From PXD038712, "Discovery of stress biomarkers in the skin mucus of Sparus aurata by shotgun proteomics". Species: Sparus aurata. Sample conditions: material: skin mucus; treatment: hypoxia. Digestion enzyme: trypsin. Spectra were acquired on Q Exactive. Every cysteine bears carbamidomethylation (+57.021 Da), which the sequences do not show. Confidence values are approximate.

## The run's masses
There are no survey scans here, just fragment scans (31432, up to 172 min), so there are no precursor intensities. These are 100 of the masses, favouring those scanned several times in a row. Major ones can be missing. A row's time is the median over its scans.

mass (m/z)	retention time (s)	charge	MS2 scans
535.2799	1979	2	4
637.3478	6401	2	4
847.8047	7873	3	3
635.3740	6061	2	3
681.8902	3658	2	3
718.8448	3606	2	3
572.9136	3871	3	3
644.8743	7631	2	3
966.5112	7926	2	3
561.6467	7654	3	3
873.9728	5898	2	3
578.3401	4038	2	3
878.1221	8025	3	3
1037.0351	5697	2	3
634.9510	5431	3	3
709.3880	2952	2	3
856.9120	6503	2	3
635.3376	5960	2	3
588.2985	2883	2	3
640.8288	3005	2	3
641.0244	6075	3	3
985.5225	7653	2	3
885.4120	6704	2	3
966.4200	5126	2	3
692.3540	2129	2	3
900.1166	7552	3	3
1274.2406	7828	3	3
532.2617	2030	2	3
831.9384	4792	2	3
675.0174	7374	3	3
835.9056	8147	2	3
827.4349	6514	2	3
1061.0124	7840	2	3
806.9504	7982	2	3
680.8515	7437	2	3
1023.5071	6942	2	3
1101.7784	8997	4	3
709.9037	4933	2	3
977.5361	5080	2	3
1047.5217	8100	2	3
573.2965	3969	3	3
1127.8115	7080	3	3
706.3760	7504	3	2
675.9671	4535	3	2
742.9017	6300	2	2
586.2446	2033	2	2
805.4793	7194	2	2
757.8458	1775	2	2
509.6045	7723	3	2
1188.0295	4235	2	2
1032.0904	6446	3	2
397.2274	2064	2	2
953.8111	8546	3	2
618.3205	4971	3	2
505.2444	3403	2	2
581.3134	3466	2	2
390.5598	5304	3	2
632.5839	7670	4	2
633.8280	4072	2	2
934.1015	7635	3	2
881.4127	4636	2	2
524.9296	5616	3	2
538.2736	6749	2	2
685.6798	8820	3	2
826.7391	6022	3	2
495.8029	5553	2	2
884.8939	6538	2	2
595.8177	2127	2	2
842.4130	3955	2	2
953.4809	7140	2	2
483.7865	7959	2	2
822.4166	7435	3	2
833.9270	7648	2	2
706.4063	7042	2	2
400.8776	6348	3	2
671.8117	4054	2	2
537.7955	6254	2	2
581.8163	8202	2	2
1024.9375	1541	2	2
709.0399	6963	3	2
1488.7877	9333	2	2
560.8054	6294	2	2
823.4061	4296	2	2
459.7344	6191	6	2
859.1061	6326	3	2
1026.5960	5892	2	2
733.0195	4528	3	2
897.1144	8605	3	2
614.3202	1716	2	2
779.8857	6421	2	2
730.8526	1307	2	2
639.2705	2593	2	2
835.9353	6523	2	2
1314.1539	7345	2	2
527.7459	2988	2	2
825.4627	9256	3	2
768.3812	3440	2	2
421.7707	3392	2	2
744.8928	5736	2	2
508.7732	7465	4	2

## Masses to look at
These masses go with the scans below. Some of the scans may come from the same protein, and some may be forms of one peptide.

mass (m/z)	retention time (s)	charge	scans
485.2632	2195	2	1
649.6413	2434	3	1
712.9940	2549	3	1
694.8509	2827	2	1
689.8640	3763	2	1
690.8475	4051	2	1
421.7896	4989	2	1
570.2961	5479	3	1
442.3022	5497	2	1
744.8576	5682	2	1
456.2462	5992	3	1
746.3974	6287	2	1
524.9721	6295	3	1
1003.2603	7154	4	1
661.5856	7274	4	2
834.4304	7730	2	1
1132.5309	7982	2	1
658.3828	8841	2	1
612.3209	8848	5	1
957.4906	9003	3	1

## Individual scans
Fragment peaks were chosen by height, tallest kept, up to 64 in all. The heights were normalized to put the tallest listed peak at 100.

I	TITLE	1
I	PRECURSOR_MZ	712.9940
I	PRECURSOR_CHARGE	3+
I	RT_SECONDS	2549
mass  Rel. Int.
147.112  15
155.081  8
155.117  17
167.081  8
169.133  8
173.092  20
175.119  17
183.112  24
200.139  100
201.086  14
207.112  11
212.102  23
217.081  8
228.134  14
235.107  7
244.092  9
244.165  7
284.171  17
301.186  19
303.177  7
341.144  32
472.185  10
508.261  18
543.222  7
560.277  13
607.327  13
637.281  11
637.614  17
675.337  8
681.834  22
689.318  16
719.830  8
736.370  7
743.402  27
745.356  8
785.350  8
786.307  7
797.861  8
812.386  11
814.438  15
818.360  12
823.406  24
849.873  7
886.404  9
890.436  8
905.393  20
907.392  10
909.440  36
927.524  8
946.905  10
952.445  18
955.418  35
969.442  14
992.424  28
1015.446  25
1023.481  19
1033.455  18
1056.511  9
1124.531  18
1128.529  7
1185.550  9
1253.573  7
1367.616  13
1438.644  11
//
Annotation: 147.11 is y1 +K, 284.17 is y2 +H, 508.26 is y4 +SH, 607.33 is y5 +V, 736.37 is y6 +E, 823.41 is y7 +S, 952.45 is y8 +E, 1023.48 is y9 +A, 1124.53 is y10 +T, 1253.57 is y11 +E, 1367.62 is y12 +N, 1438.64 is y13 +A, 719.83 is y13^2+, 785.35 is y14^2+ +M, 849.87 is y15^2+ +E, 955.42 is y17^2+ +PN, 637.28 is y17^3+, 228.13 is b2 +NL, 946.91 is y17-17^2+, 200.14 is a2, 341.14 is internal PNE, 472.19 is internal PNEM, 543.22 is internal PNEMA, 637.61 is y17^3+ isotope
Sequence: NLPNEMANETAESEVSHHK
How sure: 99%
Source protein: Crystallin beta-gamma domain containing 1a (crybg1a, A0A671W128)

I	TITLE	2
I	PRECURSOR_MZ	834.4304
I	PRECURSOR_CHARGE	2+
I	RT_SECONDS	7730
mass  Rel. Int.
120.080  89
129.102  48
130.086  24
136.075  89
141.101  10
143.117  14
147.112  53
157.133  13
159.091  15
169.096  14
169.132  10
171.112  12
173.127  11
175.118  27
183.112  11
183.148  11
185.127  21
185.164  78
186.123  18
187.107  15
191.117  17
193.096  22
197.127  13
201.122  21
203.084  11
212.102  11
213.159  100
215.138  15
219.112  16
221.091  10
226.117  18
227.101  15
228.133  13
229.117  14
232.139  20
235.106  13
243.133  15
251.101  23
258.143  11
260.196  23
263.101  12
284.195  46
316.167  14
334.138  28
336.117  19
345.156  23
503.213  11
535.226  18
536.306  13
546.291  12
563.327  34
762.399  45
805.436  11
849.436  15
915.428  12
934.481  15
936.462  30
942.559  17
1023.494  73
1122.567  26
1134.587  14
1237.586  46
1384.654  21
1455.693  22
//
Annotation: 147.11 is y1 +K, 260.20 is y2 +L, 536.31 is y4 +FE, 762.40 is y6 +PE, 849.44 is y7 +S, 936.46 is y8 +S, 1023.49 is y9 +S, 1122.57 is y10 +V, 1237.59 is y11 +D, 1384.65 is y12 +F, 1455.69 is y13 +A, 213.16 is b2 +VL, 284.20 is b3 +A, 546.29 is b5 +FD, 129.10 is y1-18, 130.09 is y1-17, 185.16 is a2, 157.13 is internal LA-28, 169.10 is internal VS-18, 185.13 is internal LA, 187.11 is internal VS, 191.12 is internal AF-28, 215.14 is internal EL-28, 219.11 is internal AF, 227.10 is internal PE, 235.11 is internal FD-28, 243.13 is internal EL, 263.10 is internal FD, 334.14 is internal AFD, 503.21 is internal PEFE, 120.08 is F immonium
Sequence: VLAFDVSSSPEFELK
How sure: 99%
Source protein: Interferon regulatory factor 2 binding protein 1 (IRF2BP1, A0A671WQ58)

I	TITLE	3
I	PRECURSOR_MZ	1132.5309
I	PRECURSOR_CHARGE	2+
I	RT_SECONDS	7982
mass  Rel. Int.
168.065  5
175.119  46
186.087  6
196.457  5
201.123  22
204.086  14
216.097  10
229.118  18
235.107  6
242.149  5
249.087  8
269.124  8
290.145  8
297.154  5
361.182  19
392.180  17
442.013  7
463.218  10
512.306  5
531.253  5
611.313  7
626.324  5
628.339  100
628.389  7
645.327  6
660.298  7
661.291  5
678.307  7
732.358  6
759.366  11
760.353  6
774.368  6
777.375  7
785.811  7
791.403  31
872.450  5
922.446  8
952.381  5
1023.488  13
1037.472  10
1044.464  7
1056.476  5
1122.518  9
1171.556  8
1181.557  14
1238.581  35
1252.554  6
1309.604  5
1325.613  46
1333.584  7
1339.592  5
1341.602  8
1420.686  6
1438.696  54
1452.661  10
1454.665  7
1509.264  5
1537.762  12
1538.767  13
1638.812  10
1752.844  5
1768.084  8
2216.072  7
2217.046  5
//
Annotation: no assignments
Sequence: not identified

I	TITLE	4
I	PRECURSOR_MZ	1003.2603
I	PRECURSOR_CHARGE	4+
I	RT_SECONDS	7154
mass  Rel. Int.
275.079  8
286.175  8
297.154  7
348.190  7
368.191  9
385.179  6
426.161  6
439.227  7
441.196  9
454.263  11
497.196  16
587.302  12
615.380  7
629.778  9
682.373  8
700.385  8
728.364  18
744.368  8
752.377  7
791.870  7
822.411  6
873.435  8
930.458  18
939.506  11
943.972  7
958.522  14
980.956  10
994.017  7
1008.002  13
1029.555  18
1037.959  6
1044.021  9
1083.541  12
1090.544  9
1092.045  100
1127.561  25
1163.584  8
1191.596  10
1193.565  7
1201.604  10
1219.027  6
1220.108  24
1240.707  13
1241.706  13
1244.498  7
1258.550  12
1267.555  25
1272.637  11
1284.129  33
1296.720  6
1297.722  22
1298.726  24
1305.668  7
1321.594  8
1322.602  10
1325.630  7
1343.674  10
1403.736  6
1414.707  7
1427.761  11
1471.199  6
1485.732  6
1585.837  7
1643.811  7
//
Annotation: no assignments
Sequence: not identified

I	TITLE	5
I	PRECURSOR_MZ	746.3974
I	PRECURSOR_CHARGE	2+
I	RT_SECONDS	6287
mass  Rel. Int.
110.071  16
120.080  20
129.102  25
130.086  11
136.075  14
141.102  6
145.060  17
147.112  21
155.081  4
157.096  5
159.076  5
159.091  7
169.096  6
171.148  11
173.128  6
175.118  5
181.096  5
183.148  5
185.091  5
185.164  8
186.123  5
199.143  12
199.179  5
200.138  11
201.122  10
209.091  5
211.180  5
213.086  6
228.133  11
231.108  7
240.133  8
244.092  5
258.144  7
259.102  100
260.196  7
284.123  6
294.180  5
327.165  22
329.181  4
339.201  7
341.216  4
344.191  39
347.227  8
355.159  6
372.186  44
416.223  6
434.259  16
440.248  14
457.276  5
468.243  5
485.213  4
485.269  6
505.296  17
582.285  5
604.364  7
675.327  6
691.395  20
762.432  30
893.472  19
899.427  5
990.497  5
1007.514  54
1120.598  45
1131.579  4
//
Annotation: 147.11 is y1 +K, 260.20 is y2 +I, 347.23 is y3 +S, 434.26 is y4 +S, 505.30 is y5 +A, 604.36 is y6 +V, 691.40 is y7 +S, 762.43 is y8 +A, 893.47 is y9 +M, 1007.51 is y10 +N, 1120.60 is y11 +I, 145.06 is b2 +SG, 259.10 is b3 +N, 372.19 is b4 +I, 485.27 is b5 +I, 129.10 is y1-18, 130.09 is y1-17, 990.50 is y10-17, 355.16 is b4-17, 468.24 is b5-17, 582.29 is b6-17, 231.11 is a3, 344.19 is a4, 457.28 is a5, 159.08 is internal AS, 173.13 is internal SI-28, 200.14 is internal NI-28, 201.12 is internal SI, 228.13 is internal NI, 240.13 is internal ASV-18, 258.14 is internal ASV, 329.18 is internal ASVA, 341.22 is internal NII
Sequence: SGNIINMASVASSIK
How sure: 99%
Source protein: Dehydrogenase/reductase SDR family member 6 (BDH2, A0A671WXL2)

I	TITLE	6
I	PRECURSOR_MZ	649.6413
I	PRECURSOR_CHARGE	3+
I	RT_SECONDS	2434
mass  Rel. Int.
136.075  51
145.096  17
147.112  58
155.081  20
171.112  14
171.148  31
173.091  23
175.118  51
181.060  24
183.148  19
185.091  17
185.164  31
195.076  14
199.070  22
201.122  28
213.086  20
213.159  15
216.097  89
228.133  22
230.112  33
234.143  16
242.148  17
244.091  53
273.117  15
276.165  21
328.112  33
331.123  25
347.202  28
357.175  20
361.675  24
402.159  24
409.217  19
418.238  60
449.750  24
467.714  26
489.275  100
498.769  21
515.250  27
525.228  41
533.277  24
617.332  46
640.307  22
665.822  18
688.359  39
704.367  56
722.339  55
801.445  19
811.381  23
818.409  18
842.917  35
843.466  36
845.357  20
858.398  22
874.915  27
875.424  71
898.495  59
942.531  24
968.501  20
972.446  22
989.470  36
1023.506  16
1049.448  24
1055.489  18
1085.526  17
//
Annotation: 175.12 is y1 +R, 276.17 is y2 +T, 347.20 is y3 +A, 418.24 is y4 +A, 489.28 is y5 +A, 617.33 is y6 +Q, 704.37 is y7 +S, 818.41 is y8 +N, 875.42 is y9 +G, 989.47 is y10 +N, 216.10 is b2 +SQ, 273.12 is b3 +G, 402.16 is b4 +E, 845.36 is b8, 858.40 is y9-17, 972.45 is y10-17, 1085.53 is y11-17, 199.07 is b2-17, 331.12 is internal SQD, 357.18 is internal QDL
Sequence: SQGELSQDLNGNSQAAATR
How sure: 99%
Source protein: Signal transducer and activator of transcription (STAT3, A0A671XUB0)

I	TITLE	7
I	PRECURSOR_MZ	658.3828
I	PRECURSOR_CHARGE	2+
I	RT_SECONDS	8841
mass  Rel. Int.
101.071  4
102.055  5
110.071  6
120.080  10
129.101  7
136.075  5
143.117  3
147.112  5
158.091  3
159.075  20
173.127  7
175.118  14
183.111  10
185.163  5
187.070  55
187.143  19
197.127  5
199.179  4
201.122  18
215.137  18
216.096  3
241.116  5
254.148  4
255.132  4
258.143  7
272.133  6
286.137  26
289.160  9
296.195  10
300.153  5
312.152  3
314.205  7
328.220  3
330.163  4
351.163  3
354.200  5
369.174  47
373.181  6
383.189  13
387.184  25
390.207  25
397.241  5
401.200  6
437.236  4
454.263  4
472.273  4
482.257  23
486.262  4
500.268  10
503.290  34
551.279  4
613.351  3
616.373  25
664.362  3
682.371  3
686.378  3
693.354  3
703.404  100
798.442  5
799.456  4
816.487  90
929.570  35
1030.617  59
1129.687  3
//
Annotation: 175.12 is y1 +R, 289.16 is y2 +N, 390.21 is y3 +T, 503.29 is y4 +L, 616.37 is y5 +I, 703.40 is y6 +S, 816.49 is y7 +L, 929.57 is y8 +L, 1030.62 is y9 +T, 1129.69 is y10 +V, 187.07 is b2 +DA, 286.14 is b3 +V, 387.18 is b4 +T, 500.27 is b5 +L, 613.35 is b6 +L, 158.09 is y1-17, 272.13 is y2-17, 373.18 is y3-17, 486.26 is y4-17, 686.38 is y6-17, 799.46 is y7-17, 369.17 is b4-18, 482.26 is b5-18, 682.37 is b7-18, 159.08 is a2, 258.14 is a3, 472.27 is a5, 173.13 is internal VT-28, 183.11 is internal VT-18, 187.14 is internal TL-28, 197.13 is internal TL-18, 201.12 is internal VT, 215.14 is internal TL, 216.10 is internal TN, 296.20 is internal VTL-18, 314.21 is internal VTL, 328.22 is internal TLL
Sequence: DAVTLLSILTNR
How sure: 99%
Source protein: Annexin (anxa14, A0A671VSA4)

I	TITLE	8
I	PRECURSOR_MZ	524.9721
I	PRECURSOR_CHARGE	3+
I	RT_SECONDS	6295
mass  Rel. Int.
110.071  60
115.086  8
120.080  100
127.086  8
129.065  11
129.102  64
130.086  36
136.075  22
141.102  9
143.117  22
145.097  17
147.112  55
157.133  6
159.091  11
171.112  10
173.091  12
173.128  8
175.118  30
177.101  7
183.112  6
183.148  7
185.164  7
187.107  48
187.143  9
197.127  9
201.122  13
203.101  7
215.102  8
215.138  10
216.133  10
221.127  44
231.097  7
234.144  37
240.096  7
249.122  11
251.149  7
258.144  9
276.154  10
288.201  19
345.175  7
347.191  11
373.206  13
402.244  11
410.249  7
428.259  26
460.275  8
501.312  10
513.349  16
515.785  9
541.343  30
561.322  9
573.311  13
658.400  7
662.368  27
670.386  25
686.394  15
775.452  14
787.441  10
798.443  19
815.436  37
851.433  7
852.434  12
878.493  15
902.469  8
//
Annotation: 147.11 is y1 +K, 276.15 is y2 +E, 347.19 is y3 +A, 460.28 is y4 +L, 561.32 is y5 +T, 662.37 is y6 +T, 775.45 is y7 +L, 428.26 is b4, 541.34 is b5 +I, 670.39 is b6 +E, 798.44 is b7 +Q, 129.10 is y1-18, 130.09 is y1-17, 258.14 is y2-18, 410.25 is b4-18, 513.35 is a5
Sequence: RGLTIEQLTTLAEK
How sure: 99%
Source protein: Signal transducer and activator of transcription (STAT3, A0A671XUB0)

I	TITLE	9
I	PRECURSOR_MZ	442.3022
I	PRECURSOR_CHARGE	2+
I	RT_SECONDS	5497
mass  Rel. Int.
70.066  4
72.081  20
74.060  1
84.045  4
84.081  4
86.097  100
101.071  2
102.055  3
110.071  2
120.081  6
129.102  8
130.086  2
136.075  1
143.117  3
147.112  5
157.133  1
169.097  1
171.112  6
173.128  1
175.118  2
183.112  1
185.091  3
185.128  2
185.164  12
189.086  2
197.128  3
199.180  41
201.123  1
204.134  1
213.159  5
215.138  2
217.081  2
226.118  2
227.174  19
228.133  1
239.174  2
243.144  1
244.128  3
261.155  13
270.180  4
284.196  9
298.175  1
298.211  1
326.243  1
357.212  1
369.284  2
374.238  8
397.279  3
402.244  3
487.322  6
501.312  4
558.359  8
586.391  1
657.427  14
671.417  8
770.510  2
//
Annotation: 147.11 is y1 +K, 261.16 is y2 +N, 374.24 is y3 +L, 487.32 is y4 +L, 558.36 is y5 +A, 657.43 is y6 +V, 770.51 is y7 +L, 227.17 is b2 +LL, 326.24 is b3 +V, 397.28 is b4 +A, 129.10 is y1-18, 130.09 is y1-17, 243.14 is y2-18, 244.13 is y2-17, 357.21 is y3-17, 199.18 is a2, 369.28 is a4, 143.12 is internal VA-28, 157.13 is internal AL-28, 171.11 is internal VA, 185.13 is internal AL, 228.13 is internal LN, 284.20 is internal LVA, 298.21 is internal ALL, 72.08 is V immonium, 84.08 is K-17 immonium, 86.10 is L/I immonium
Sequence: LLVALLNK
How sure: 99%
Source protein: Annexin (anxa14, A0A671VSA4)
Looks chimeric with: VLGIVGLGR, charge 2, m/z 442.29; its peaks: 175.12 is y1, 213.16 is b2, 270.18 is b3, 402.24 is y4, 501.31 is y5, 671.42 is y7

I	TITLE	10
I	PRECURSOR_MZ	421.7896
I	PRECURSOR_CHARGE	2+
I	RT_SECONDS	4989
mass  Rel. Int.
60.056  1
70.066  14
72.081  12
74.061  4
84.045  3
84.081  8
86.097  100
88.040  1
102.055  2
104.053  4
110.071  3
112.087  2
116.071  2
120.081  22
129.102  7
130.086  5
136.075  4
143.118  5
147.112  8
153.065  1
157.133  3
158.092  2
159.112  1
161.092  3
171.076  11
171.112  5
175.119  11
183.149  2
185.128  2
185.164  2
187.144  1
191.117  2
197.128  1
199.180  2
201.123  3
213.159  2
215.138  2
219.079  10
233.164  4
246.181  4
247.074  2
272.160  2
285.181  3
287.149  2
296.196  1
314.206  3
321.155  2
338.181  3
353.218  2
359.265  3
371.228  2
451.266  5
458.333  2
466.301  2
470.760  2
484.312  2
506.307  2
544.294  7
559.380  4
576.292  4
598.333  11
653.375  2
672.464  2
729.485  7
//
Annotation: 147.11 is y1 +K, 246.18 is y2 +V, 359.27 is y3 +L, 458.33 is y4 +V, 559.38 is y5 +T, 672.46 is y6 +L, 729.49 is y7 +G, 171.11 is b2 +LG, 484.31 is b5 +LTV, 129.10 is y1-18, 130.09 is y1-17, 466.30 is b5-18, 143.12 is a2, 185.16 is internal VL-28, 187.14 is internal LT-28, 197.13 is internal LT-18, 201.12 is internal TV, 213.16 is internal VL, 215.14 is internal LT, 272.16 is internal GLT, 296.20 is internal LTV-18, 314.21 is internal LTV, 371.23 is internal GLTV, 72.08 is V immonium, 74.06 is T immonium, 84.08 is K-17 immonium, 86.10 is L/I immonium
Sequence: LGLTVLVK
How sure: 99%
Source protein: Annexin (anxa14, A0A671VSA4)

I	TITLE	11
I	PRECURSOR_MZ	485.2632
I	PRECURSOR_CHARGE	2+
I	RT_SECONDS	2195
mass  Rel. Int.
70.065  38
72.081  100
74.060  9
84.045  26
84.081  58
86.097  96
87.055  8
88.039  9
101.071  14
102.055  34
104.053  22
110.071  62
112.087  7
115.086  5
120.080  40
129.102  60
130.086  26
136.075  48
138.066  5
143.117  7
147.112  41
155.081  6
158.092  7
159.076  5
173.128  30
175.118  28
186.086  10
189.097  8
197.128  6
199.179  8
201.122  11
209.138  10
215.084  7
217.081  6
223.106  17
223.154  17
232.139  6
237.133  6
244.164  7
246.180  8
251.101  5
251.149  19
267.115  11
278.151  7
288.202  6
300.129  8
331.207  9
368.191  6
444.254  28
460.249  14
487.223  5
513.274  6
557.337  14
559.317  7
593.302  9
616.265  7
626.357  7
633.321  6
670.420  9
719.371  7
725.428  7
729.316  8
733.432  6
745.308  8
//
Annotation: 147.11 is y1 +K, 278.15 is y2 +M, 719.37 is y6, 251.15 is b2 +HL, 593.30 is b5 +VQD, 129.10 is y1-18, 130.09 is y1-17, 223.15 is a2, 72.08 is V immonium, 84.05 is Q-17 immonium, 84.08 is K-17 immonium, 86.10 is L/I immonium, 88.04 is D immonium, 101.07 is Q immonium, 104.05 is M immonium, 110.07 is H immonium
Sequence: HLVQDVMK
How sure: 99%
Source protein: Probable serine carboxypeptidase CPVL (CPVL, A0A671UP64)

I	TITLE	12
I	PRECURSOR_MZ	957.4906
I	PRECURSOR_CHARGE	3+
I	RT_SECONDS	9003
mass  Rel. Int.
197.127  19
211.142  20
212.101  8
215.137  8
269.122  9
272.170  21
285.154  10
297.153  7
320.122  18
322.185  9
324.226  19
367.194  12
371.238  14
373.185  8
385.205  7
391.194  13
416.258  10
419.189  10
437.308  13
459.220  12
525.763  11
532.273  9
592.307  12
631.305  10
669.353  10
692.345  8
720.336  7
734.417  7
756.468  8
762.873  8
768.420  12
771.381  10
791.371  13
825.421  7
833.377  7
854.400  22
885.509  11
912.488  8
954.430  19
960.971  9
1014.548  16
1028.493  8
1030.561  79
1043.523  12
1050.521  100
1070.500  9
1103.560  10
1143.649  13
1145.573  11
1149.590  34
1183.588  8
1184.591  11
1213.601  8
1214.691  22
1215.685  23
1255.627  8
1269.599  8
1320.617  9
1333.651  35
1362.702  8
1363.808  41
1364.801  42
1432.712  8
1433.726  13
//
Annotation: 592.31 is y6, 854.40 is y8 +FD, 1050.52 is y10 +PV, 525.76 is y10^2+, 1149.59 is y11 +V, 1362.70 is y13 +NV, 1433.73 is y14 +A, 320.12 is b3 +FDG, 419.19 is b4 +V, 532.27 is b5 +L, 720.34 is b7 +GM, 791.37 is b8 +A, 954.43 is b9 +Y, 1320.62 is b13-18, 391.19 is a4, 285.15 is internal VAN, 373.19 is internal LGMA, 385.21 is internal DGVL, 459.22 is internal PVFD, 631.31 is internal PVFDTA
Sequence: FDGVLGMAYPSISVANVVPVFDTAMAAK
How sure: 90%
Source protein: Cathepsin D-like (napsa, A0A671WI31)
Looks chimeric with: GPGFGVGGPVGGMLAGQTIALPAQGLIEFR, charge 3, m/z 956.52; its peaks: 212.10 is b3, 322.19 is y2, 734.42 is y6, 825.42 is b10, 1030.56 is y9, 1070.50 is b13, 1143.65 is y10, 1183.59 is b14

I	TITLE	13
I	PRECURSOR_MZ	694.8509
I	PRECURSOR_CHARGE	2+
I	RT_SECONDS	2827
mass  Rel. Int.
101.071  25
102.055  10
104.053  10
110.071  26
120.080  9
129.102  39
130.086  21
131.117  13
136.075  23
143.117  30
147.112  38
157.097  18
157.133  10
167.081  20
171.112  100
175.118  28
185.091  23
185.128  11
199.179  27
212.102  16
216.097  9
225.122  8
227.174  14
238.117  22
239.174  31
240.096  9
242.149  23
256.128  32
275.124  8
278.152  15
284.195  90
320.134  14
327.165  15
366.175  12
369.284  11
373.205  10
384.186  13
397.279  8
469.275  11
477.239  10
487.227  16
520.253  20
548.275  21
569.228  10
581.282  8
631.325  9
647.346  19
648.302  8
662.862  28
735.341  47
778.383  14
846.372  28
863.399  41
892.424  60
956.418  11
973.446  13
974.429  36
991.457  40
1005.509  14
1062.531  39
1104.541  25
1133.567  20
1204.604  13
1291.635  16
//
Annotation: 175.12 is y1 +R, 477.24 is y4 +SSQ, 548.28 is y5 +A, 647.35 is y6 +V, 778.38 is y7 +M, 892.42 is y8 +N, 1005.51 is y9 +I, 1062.53 is y10 +G, 1133.57 is y11 +A, 1204.60 is y12 +A, 1291.64 is y13 +S, 185.09 is b2 +PS, 256.13 is b3 +A, 327.17 is b4 +A, 384.19 is b5 +G, 167.08 is b2-18, 238.12 is b3-18, 366.18 is b5-18, 157.10 is a2, 242.15 is internal AGI, 101.07 is Q immonium, 104.05 is M immonium
Sequence: PSAAGINMVASSQR
How sure: 99%
Source protein: RNA helicase (DHX9, A0A671U4Q9)

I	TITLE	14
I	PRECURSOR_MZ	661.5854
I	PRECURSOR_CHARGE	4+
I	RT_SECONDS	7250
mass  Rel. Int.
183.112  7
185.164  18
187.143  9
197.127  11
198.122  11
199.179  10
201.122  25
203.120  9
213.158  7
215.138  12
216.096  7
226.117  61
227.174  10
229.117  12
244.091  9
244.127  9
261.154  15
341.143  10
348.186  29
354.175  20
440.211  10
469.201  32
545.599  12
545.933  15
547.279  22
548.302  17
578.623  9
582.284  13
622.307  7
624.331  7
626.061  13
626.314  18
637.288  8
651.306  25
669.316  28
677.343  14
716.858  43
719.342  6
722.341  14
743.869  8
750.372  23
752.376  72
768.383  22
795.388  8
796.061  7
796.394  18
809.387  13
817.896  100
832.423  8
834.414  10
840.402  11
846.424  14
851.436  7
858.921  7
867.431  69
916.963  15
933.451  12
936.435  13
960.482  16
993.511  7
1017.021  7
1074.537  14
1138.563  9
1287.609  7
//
Annotation: 261.15 is y2 +NK, 348.19 is y3 +S, 548.30 is y5 +TV, 677.34 is y6 +E, 840.40 is y7 +Y, 716.86 is y12^2+, 752.38 is y13^2+ +A, 817.90 is y14^2+ +M, 545.60 is y14^3+, 867.43 is y15^2+ +V, 578.62 is y15^3+, 916.96 is y16^2+ +V, 960.48 is y17^2+ +S, 1017.02 is y18^2+ +L, 1074.54 is y19^2+ +D, 1138.56 is y20^2+ +Q, 834.41 is y22^3+ +PQ, 626.06 is y22^4+, 244.13 is y2-17, 743.87 is y13-17^2+, 809.39 is y14-17^2+, 858.92 is y15-17^2+, 183.11 is internal LS-18, 198.12 is internal PQ-28, 201.12 is internal LS, 216.10 is internal QD-28, 226.12 is internal PQ, 229.12 is internal DL, 244.09 is internal QD, 354.18 is internal PQQ, 469.20 is internal PQQD, 582.28 is internal PQQDL, 669.32 is internal PQQDLS, 545.93 is y14^3+ isotope, 626.31 is y22^4+ isotope
Sequence: AAPQQDLSVVMAGIREHYETVSNK
How sure: 99%
Source protein: Keratin, type I cytoskeletal 13-like (LOC115576000, A0A671WK39) (or a close relative)

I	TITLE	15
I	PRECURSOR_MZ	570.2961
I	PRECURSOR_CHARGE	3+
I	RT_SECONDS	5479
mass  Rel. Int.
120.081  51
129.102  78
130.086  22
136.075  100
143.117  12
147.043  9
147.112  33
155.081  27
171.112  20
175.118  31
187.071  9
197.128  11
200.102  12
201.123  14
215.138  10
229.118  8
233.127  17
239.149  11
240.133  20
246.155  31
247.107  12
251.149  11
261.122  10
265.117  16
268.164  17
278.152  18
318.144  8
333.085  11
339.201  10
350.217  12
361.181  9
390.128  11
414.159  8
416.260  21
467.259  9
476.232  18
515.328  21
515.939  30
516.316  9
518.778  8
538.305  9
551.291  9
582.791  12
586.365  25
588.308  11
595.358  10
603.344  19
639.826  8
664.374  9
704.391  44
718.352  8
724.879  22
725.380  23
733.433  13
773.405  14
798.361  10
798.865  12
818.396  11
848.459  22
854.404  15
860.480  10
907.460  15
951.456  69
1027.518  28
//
Annotation: 147.11 is y1 +K, 278.15 is y2 +M, 538.31 is y4 +FL, 854.40 is y8, 951.46 is y9 +P, 476.23 is y9^2+, 639.83 is y12^2+ +AQK, 724.88 is y14^2+ +GL, 773.41 is y15^2+ +P, 515.94 is y15^3+, 261.12 is b2 +YP, 318.14 is b3 +G, 129.10 is y1-18, 130.09 is y1-17, 233.13 is a2, 268.16 is internal PGL, 339.20 is internal PGLA, 414.16 is internal PGGSD, 467.26 is internal PGLAQ, 595.36 is internal PGLAQK, 120.08 is F immonium, 136.08 is Y immonium, 725.38 is y14^2+ isotope
Sequence: YPGLAQKPGGSDFLMK
How sure: 99%
Source protein: Alpha-endosulfine (ENSA, A0A671VI37)
Looks chimeric with: LHVSNLGEGVTSEVLR, charge 3, m/z 570.65; its peaks: 175.12 is y1, 251.15 is b2, 350.22 is b3, 551.29 is b5, 603.34 is y5, 664.37 is b6, 704.39 is y6, 860.48 is y8, 907.46 is b9

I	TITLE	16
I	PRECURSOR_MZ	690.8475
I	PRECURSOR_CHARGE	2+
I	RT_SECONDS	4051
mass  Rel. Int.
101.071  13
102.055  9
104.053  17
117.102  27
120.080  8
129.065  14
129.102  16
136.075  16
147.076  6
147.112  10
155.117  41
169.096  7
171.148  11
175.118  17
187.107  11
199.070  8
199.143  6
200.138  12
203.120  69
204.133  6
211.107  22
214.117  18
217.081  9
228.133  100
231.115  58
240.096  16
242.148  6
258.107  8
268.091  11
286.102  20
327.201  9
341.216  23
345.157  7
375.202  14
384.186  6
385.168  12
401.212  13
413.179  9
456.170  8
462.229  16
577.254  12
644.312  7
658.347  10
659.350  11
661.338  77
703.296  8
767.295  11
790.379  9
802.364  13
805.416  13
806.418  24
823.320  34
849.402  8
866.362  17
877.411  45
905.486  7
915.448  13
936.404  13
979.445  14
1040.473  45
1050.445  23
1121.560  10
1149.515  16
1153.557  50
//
Annotation: 175.12 is y1 +R, 661.34 is y6, 790.38 is y7 +E, 877.41 is y8 +S, 1040.47 is y9 +Y, 1153.56 is y10 +L, 228.13 is b2 +VQ, 341.22 is b3 +L, 644.31 is y6-17, 211.11 is b2-17, 200.14 is a2, 101.07 is Q immonium, 102.06 is E immonium, 120.08 is F immonium, 136.08 is Y immonium
Sequence: VQLYSEPGFQGR
How sure: 99%
Source protein: Crystallin beta-gamma domain containing 1a (crybg1a, A0A671W128)
Looks chimeric with: VMVNLMDDSGNGK, charge 2, m/z 690.32; its peaks: 147.11 is y1, 204.13 is y2, 231.12 is b2, 462.23 is y5, 577.25 is y6, 823.32 is y8, 936.40 is y9, 1050.45 is y10, 1149.52 is y11

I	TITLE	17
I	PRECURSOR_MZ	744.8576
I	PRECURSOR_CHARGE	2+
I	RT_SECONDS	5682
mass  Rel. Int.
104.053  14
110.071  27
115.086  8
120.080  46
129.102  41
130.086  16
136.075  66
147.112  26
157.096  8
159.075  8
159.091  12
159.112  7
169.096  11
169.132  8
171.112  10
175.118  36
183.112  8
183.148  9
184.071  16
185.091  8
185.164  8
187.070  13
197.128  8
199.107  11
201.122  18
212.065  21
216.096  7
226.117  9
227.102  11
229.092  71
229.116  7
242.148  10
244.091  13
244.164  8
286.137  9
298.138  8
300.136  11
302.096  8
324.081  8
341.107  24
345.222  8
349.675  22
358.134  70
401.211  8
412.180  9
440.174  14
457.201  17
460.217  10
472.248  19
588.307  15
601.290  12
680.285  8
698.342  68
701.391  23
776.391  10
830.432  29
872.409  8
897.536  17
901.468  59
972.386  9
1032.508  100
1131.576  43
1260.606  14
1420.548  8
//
Annotation: 175.12 is y1 +R, 345.22 is y3 +VA, 588.31 is y5 +NE, 701.39 is y6 +L, 830.43 is y7 +E, 901.47 is y8 +A, 1032.51 is y9 +M, 1131.58 is y10 +V, 229.09 is b2 +NN, 358.13 is b3 +E, 457.20 is b4 +V, 212.07 is b2-17, 341.11 is b3-17, 440.17 is b4-17, 171.11 is internal VA, 201.12 is internal EV-28, 216.10 is internal NE-28, 229.12 is internal EV, 244.09 is internal NE, 104.05 is M immonium
Sequence: NNEVMAELNEVAR
How sure: 99%
Source protein: Interferon regulatory factor 2 binding protein 1 (IRF2BP1, A0A671WQ58)
Looks chimeric with: KDDGTYYEFGEDIPEAPER, charge 3, m/z 744.33; its peaks: 401.21 is y3, 472.25 is y4, 601.29 is y5, 680.29 is b6, 698.34 is y6, 972.39 is b8, 1420.55 is b12

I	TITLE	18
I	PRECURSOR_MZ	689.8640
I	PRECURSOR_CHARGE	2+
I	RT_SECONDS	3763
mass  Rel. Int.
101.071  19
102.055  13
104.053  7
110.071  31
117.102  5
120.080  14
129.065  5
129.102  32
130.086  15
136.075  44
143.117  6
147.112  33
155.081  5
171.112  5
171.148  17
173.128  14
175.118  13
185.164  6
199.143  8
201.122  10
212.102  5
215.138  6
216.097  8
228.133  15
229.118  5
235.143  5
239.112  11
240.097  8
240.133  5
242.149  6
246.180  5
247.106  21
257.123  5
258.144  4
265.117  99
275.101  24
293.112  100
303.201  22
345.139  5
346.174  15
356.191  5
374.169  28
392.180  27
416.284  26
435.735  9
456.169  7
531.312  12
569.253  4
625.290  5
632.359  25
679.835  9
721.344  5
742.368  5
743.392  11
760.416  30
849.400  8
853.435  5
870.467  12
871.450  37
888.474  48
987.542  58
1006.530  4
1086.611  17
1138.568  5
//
Annotation: 147.11 is y1 +K, 246.18 is y2 +V, 303.20 is y3 +G, 416.28 is y4 +L, 531.31 is y5 +D, 632.36 is y6 +T, 760.42 is y7 +Q, 888.47 is y8 +Q, 987.54 is y9 +V, 1086.61 is y10 +V, 293.11 is b2 +EY, 392.18 is b3 +V, 129.10 is y1-18, 130.09 is y1-17, 743.39 is y7-17, 870.47 is y8-18, 871.45 is y8-17, 435.74 is y8-18^2+, 275.10 is b2-18, 374.17 is b3-18, 102.06 is a1, 265.12 is a2, 143.12 is internal LG-28, 171.11 is internal LG, 171.15 is internal VV-28, 199.14 is internal VV, 201.12 is internal DL-28, 228.13 is internal VQ, 229.12 is internal DL, 257.12 is internal QQ, 345.14 is internal QTD, 356.19 is internal VQQ, 101.07 is Q immonium, 136.08 is Y immonium
Sequence: EYVVQQTDLGVK
How sure: 99%
Source protein: Probable serine carboxypeptidase CPVL (CPVL, A0A671UP64)

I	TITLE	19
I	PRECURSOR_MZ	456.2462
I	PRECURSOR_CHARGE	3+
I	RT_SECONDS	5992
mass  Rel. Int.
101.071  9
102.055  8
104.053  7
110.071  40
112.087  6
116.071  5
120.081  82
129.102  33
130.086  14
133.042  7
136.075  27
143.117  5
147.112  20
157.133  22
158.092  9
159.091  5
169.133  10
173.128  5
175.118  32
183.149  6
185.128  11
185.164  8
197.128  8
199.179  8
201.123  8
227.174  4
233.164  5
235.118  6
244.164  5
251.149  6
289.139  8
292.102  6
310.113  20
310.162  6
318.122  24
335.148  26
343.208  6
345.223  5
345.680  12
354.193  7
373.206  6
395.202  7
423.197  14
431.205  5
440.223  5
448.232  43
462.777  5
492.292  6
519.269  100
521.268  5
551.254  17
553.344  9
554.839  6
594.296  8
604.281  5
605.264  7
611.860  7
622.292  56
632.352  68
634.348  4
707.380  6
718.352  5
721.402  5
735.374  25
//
Annotation: 175.12 is y1 +R, 335.15 is y2 +C, 448.23 is y3 +I, 519.27 is y4 +A, 632.35 is y5 +L, 310.11 is b3 +GDH, 423.20 is b4 +L, 551.25 is b5 +Q, 622.29 is b6 +A, 735.37 is b7 +L, 158.09 is y1-17, 318.12 is y2-17, 431.21 is y3-17, 292.10 is b3-18, 604.28 is b6-18, 605.26 is b6-17, 718.35 is b7-17, 395.20 is a4, 594.30 is a6, 707.38 is a7, 157.13 is internal AL-28, 185.13 is internal AL, 199.18 is internal LL-28, 227.17 is internal LL, 251.15 is internal HL, 101.07 is Q immonium, 110.07 is H immonium, 112.09 is R-17 immonium, 133.04 is C(cam) immonium
Sequence: GDHLQALLAICR
How sure: 99%
Source protein: Annexin (anxa14, A0A671VSA4)

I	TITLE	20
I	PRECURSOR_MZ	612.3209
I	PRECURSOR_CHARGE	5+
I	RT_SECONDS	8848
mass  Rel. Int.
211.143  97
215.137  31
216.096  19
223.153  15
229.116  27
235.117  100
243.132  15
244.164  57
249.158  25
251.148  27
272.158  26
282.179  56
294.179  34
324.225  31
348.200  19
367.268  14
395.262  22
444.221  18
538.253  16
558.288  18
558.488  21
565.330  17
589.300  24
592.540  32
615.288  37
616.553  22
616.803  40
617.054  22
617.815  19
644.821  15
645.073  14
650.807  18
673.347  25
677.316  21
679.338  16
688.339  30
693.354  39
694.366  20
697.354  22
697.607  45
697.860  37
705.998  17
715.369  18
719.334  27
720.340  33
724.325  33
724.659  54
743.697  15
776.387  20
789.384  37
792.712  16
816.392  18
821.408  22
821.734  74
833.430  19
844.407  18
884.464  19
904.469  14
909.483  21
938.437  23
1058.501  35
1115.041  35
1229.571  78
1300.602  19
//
Annotation: 294.18 is y2 +FK, 565.33 is y5 +GTL, 694.37 is y6 +E, 938.44 is y8 +DE, 538.25 is y9^2+ +H, 1229.57 is y11 +PG, 615.29 is y11^2+, 1300.60 is y12 +A, 650.81 is y12^2+, 719.33 is y13^2+ +H, 844.41 is y15^2+ +HL, 1058.50 is y19^2+, 706.00 is y19^3+, 1115.04 is y20^2+ +L, 743.70 is y20^3+, 789.38 is y21^3+ +H, 821.73 is y22^3+ +P, 272.16 is b3 +SIA, 244.16 is a3, 282.18 is internal IAP, 324.23 is internal PIL, 348.20 is internal LPH, 395.26 is internal IAPI, 677.32 is internal PHLAEE
Sequence: SIAPILPHLAEEVHLHAPGHDEEGTLFK
How sure: 99%
Source protein: Isoleucine--tRNA ligase, mitochondrial (IARS2, A0A671VXN5)

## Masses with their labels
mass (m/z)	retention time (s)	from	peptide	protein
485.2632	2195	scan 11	HLVQDVMK	CPVL
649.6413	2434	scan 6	SQGELSQDLNGNSQAAATR	STAT3
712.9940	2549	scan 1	NLPNEMANETAESEVSHHK	crybg1a
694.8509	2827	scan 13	PSAAGINMVASSQR	DHX9
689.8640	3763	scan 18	EYVVQQTDLGVK	CPVL
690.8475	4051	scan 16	VQLYSEPGFQGR	crybg1a
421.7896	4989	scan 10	LGLTVLVK	anxa14
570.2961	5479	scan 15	YPGLAQKPGGSDFLMK	ENSA
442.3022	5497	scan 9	LLVALLNK	anxa14
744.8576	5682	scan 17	NNEVMAELNEVAR	IRF2BP1
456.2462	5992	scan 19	GDHLQALLAICR	anxa14
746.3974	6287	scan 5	SGNIINMASVASSIK	BDH2
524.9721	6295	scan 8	RGLTIEQLTTLAEK	STAT3
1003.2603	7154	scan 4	unknown	-
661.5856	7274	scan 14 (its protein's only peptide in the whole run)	AAPQQDLSVVMAGIREHYETVSNK	Keratin, type I cytoskeletal 13-like (A0A671WK39) (or a close relative) (rests on one peptide)
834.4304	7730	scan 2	VLAFDVSSSPEFELK	IRF2BP1
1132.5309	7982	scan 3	unknown	-
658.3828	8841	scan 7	DAVTLLSILTNR	anxa14
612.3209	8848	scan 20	SIAPILPHLAEEVHLHAPGHDEEGTLFK	IARS2
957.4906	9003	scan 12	FDGVLGMAYPSISVANVVPVFDTAMAAK	napsa

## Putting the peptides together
- Scans 1 and 16: 2 peptides of Crystallin beta-gamma domain containing 1a (crybg1a, A0A671W128). These scans cover residues 1391-1409 and 2362-2373 of its 2667 residues.
- Scans 2 and 17: 2 peptides of Interferon regulatory factor 2 binding protein 1 (IRF2BP1, A0A671WQ58). These scans cover residues 209-221 and 261-275 of its 591 residues.
- Scans 6 and 8: 2 peptides of Signal transducer and activator of transcription (STAT3, A0A671XUB0). These scans cover residues 180-198 and 519-532 of its 784 residues.
- Scans 7, 9, 10 and 19: 4 peptides of Annexin (anxa14, A0A671VSA4). These scans cover residues 42-53, 160-167, 236-243 and 301-312 of its 315 residues.
- Scans 11 and 18: 2 peptides of Probable serine carboxypeptidase CPVL (CPVL, A0A671UP64). These scans cover residues 272-283 and 365-372 of its 479 residues.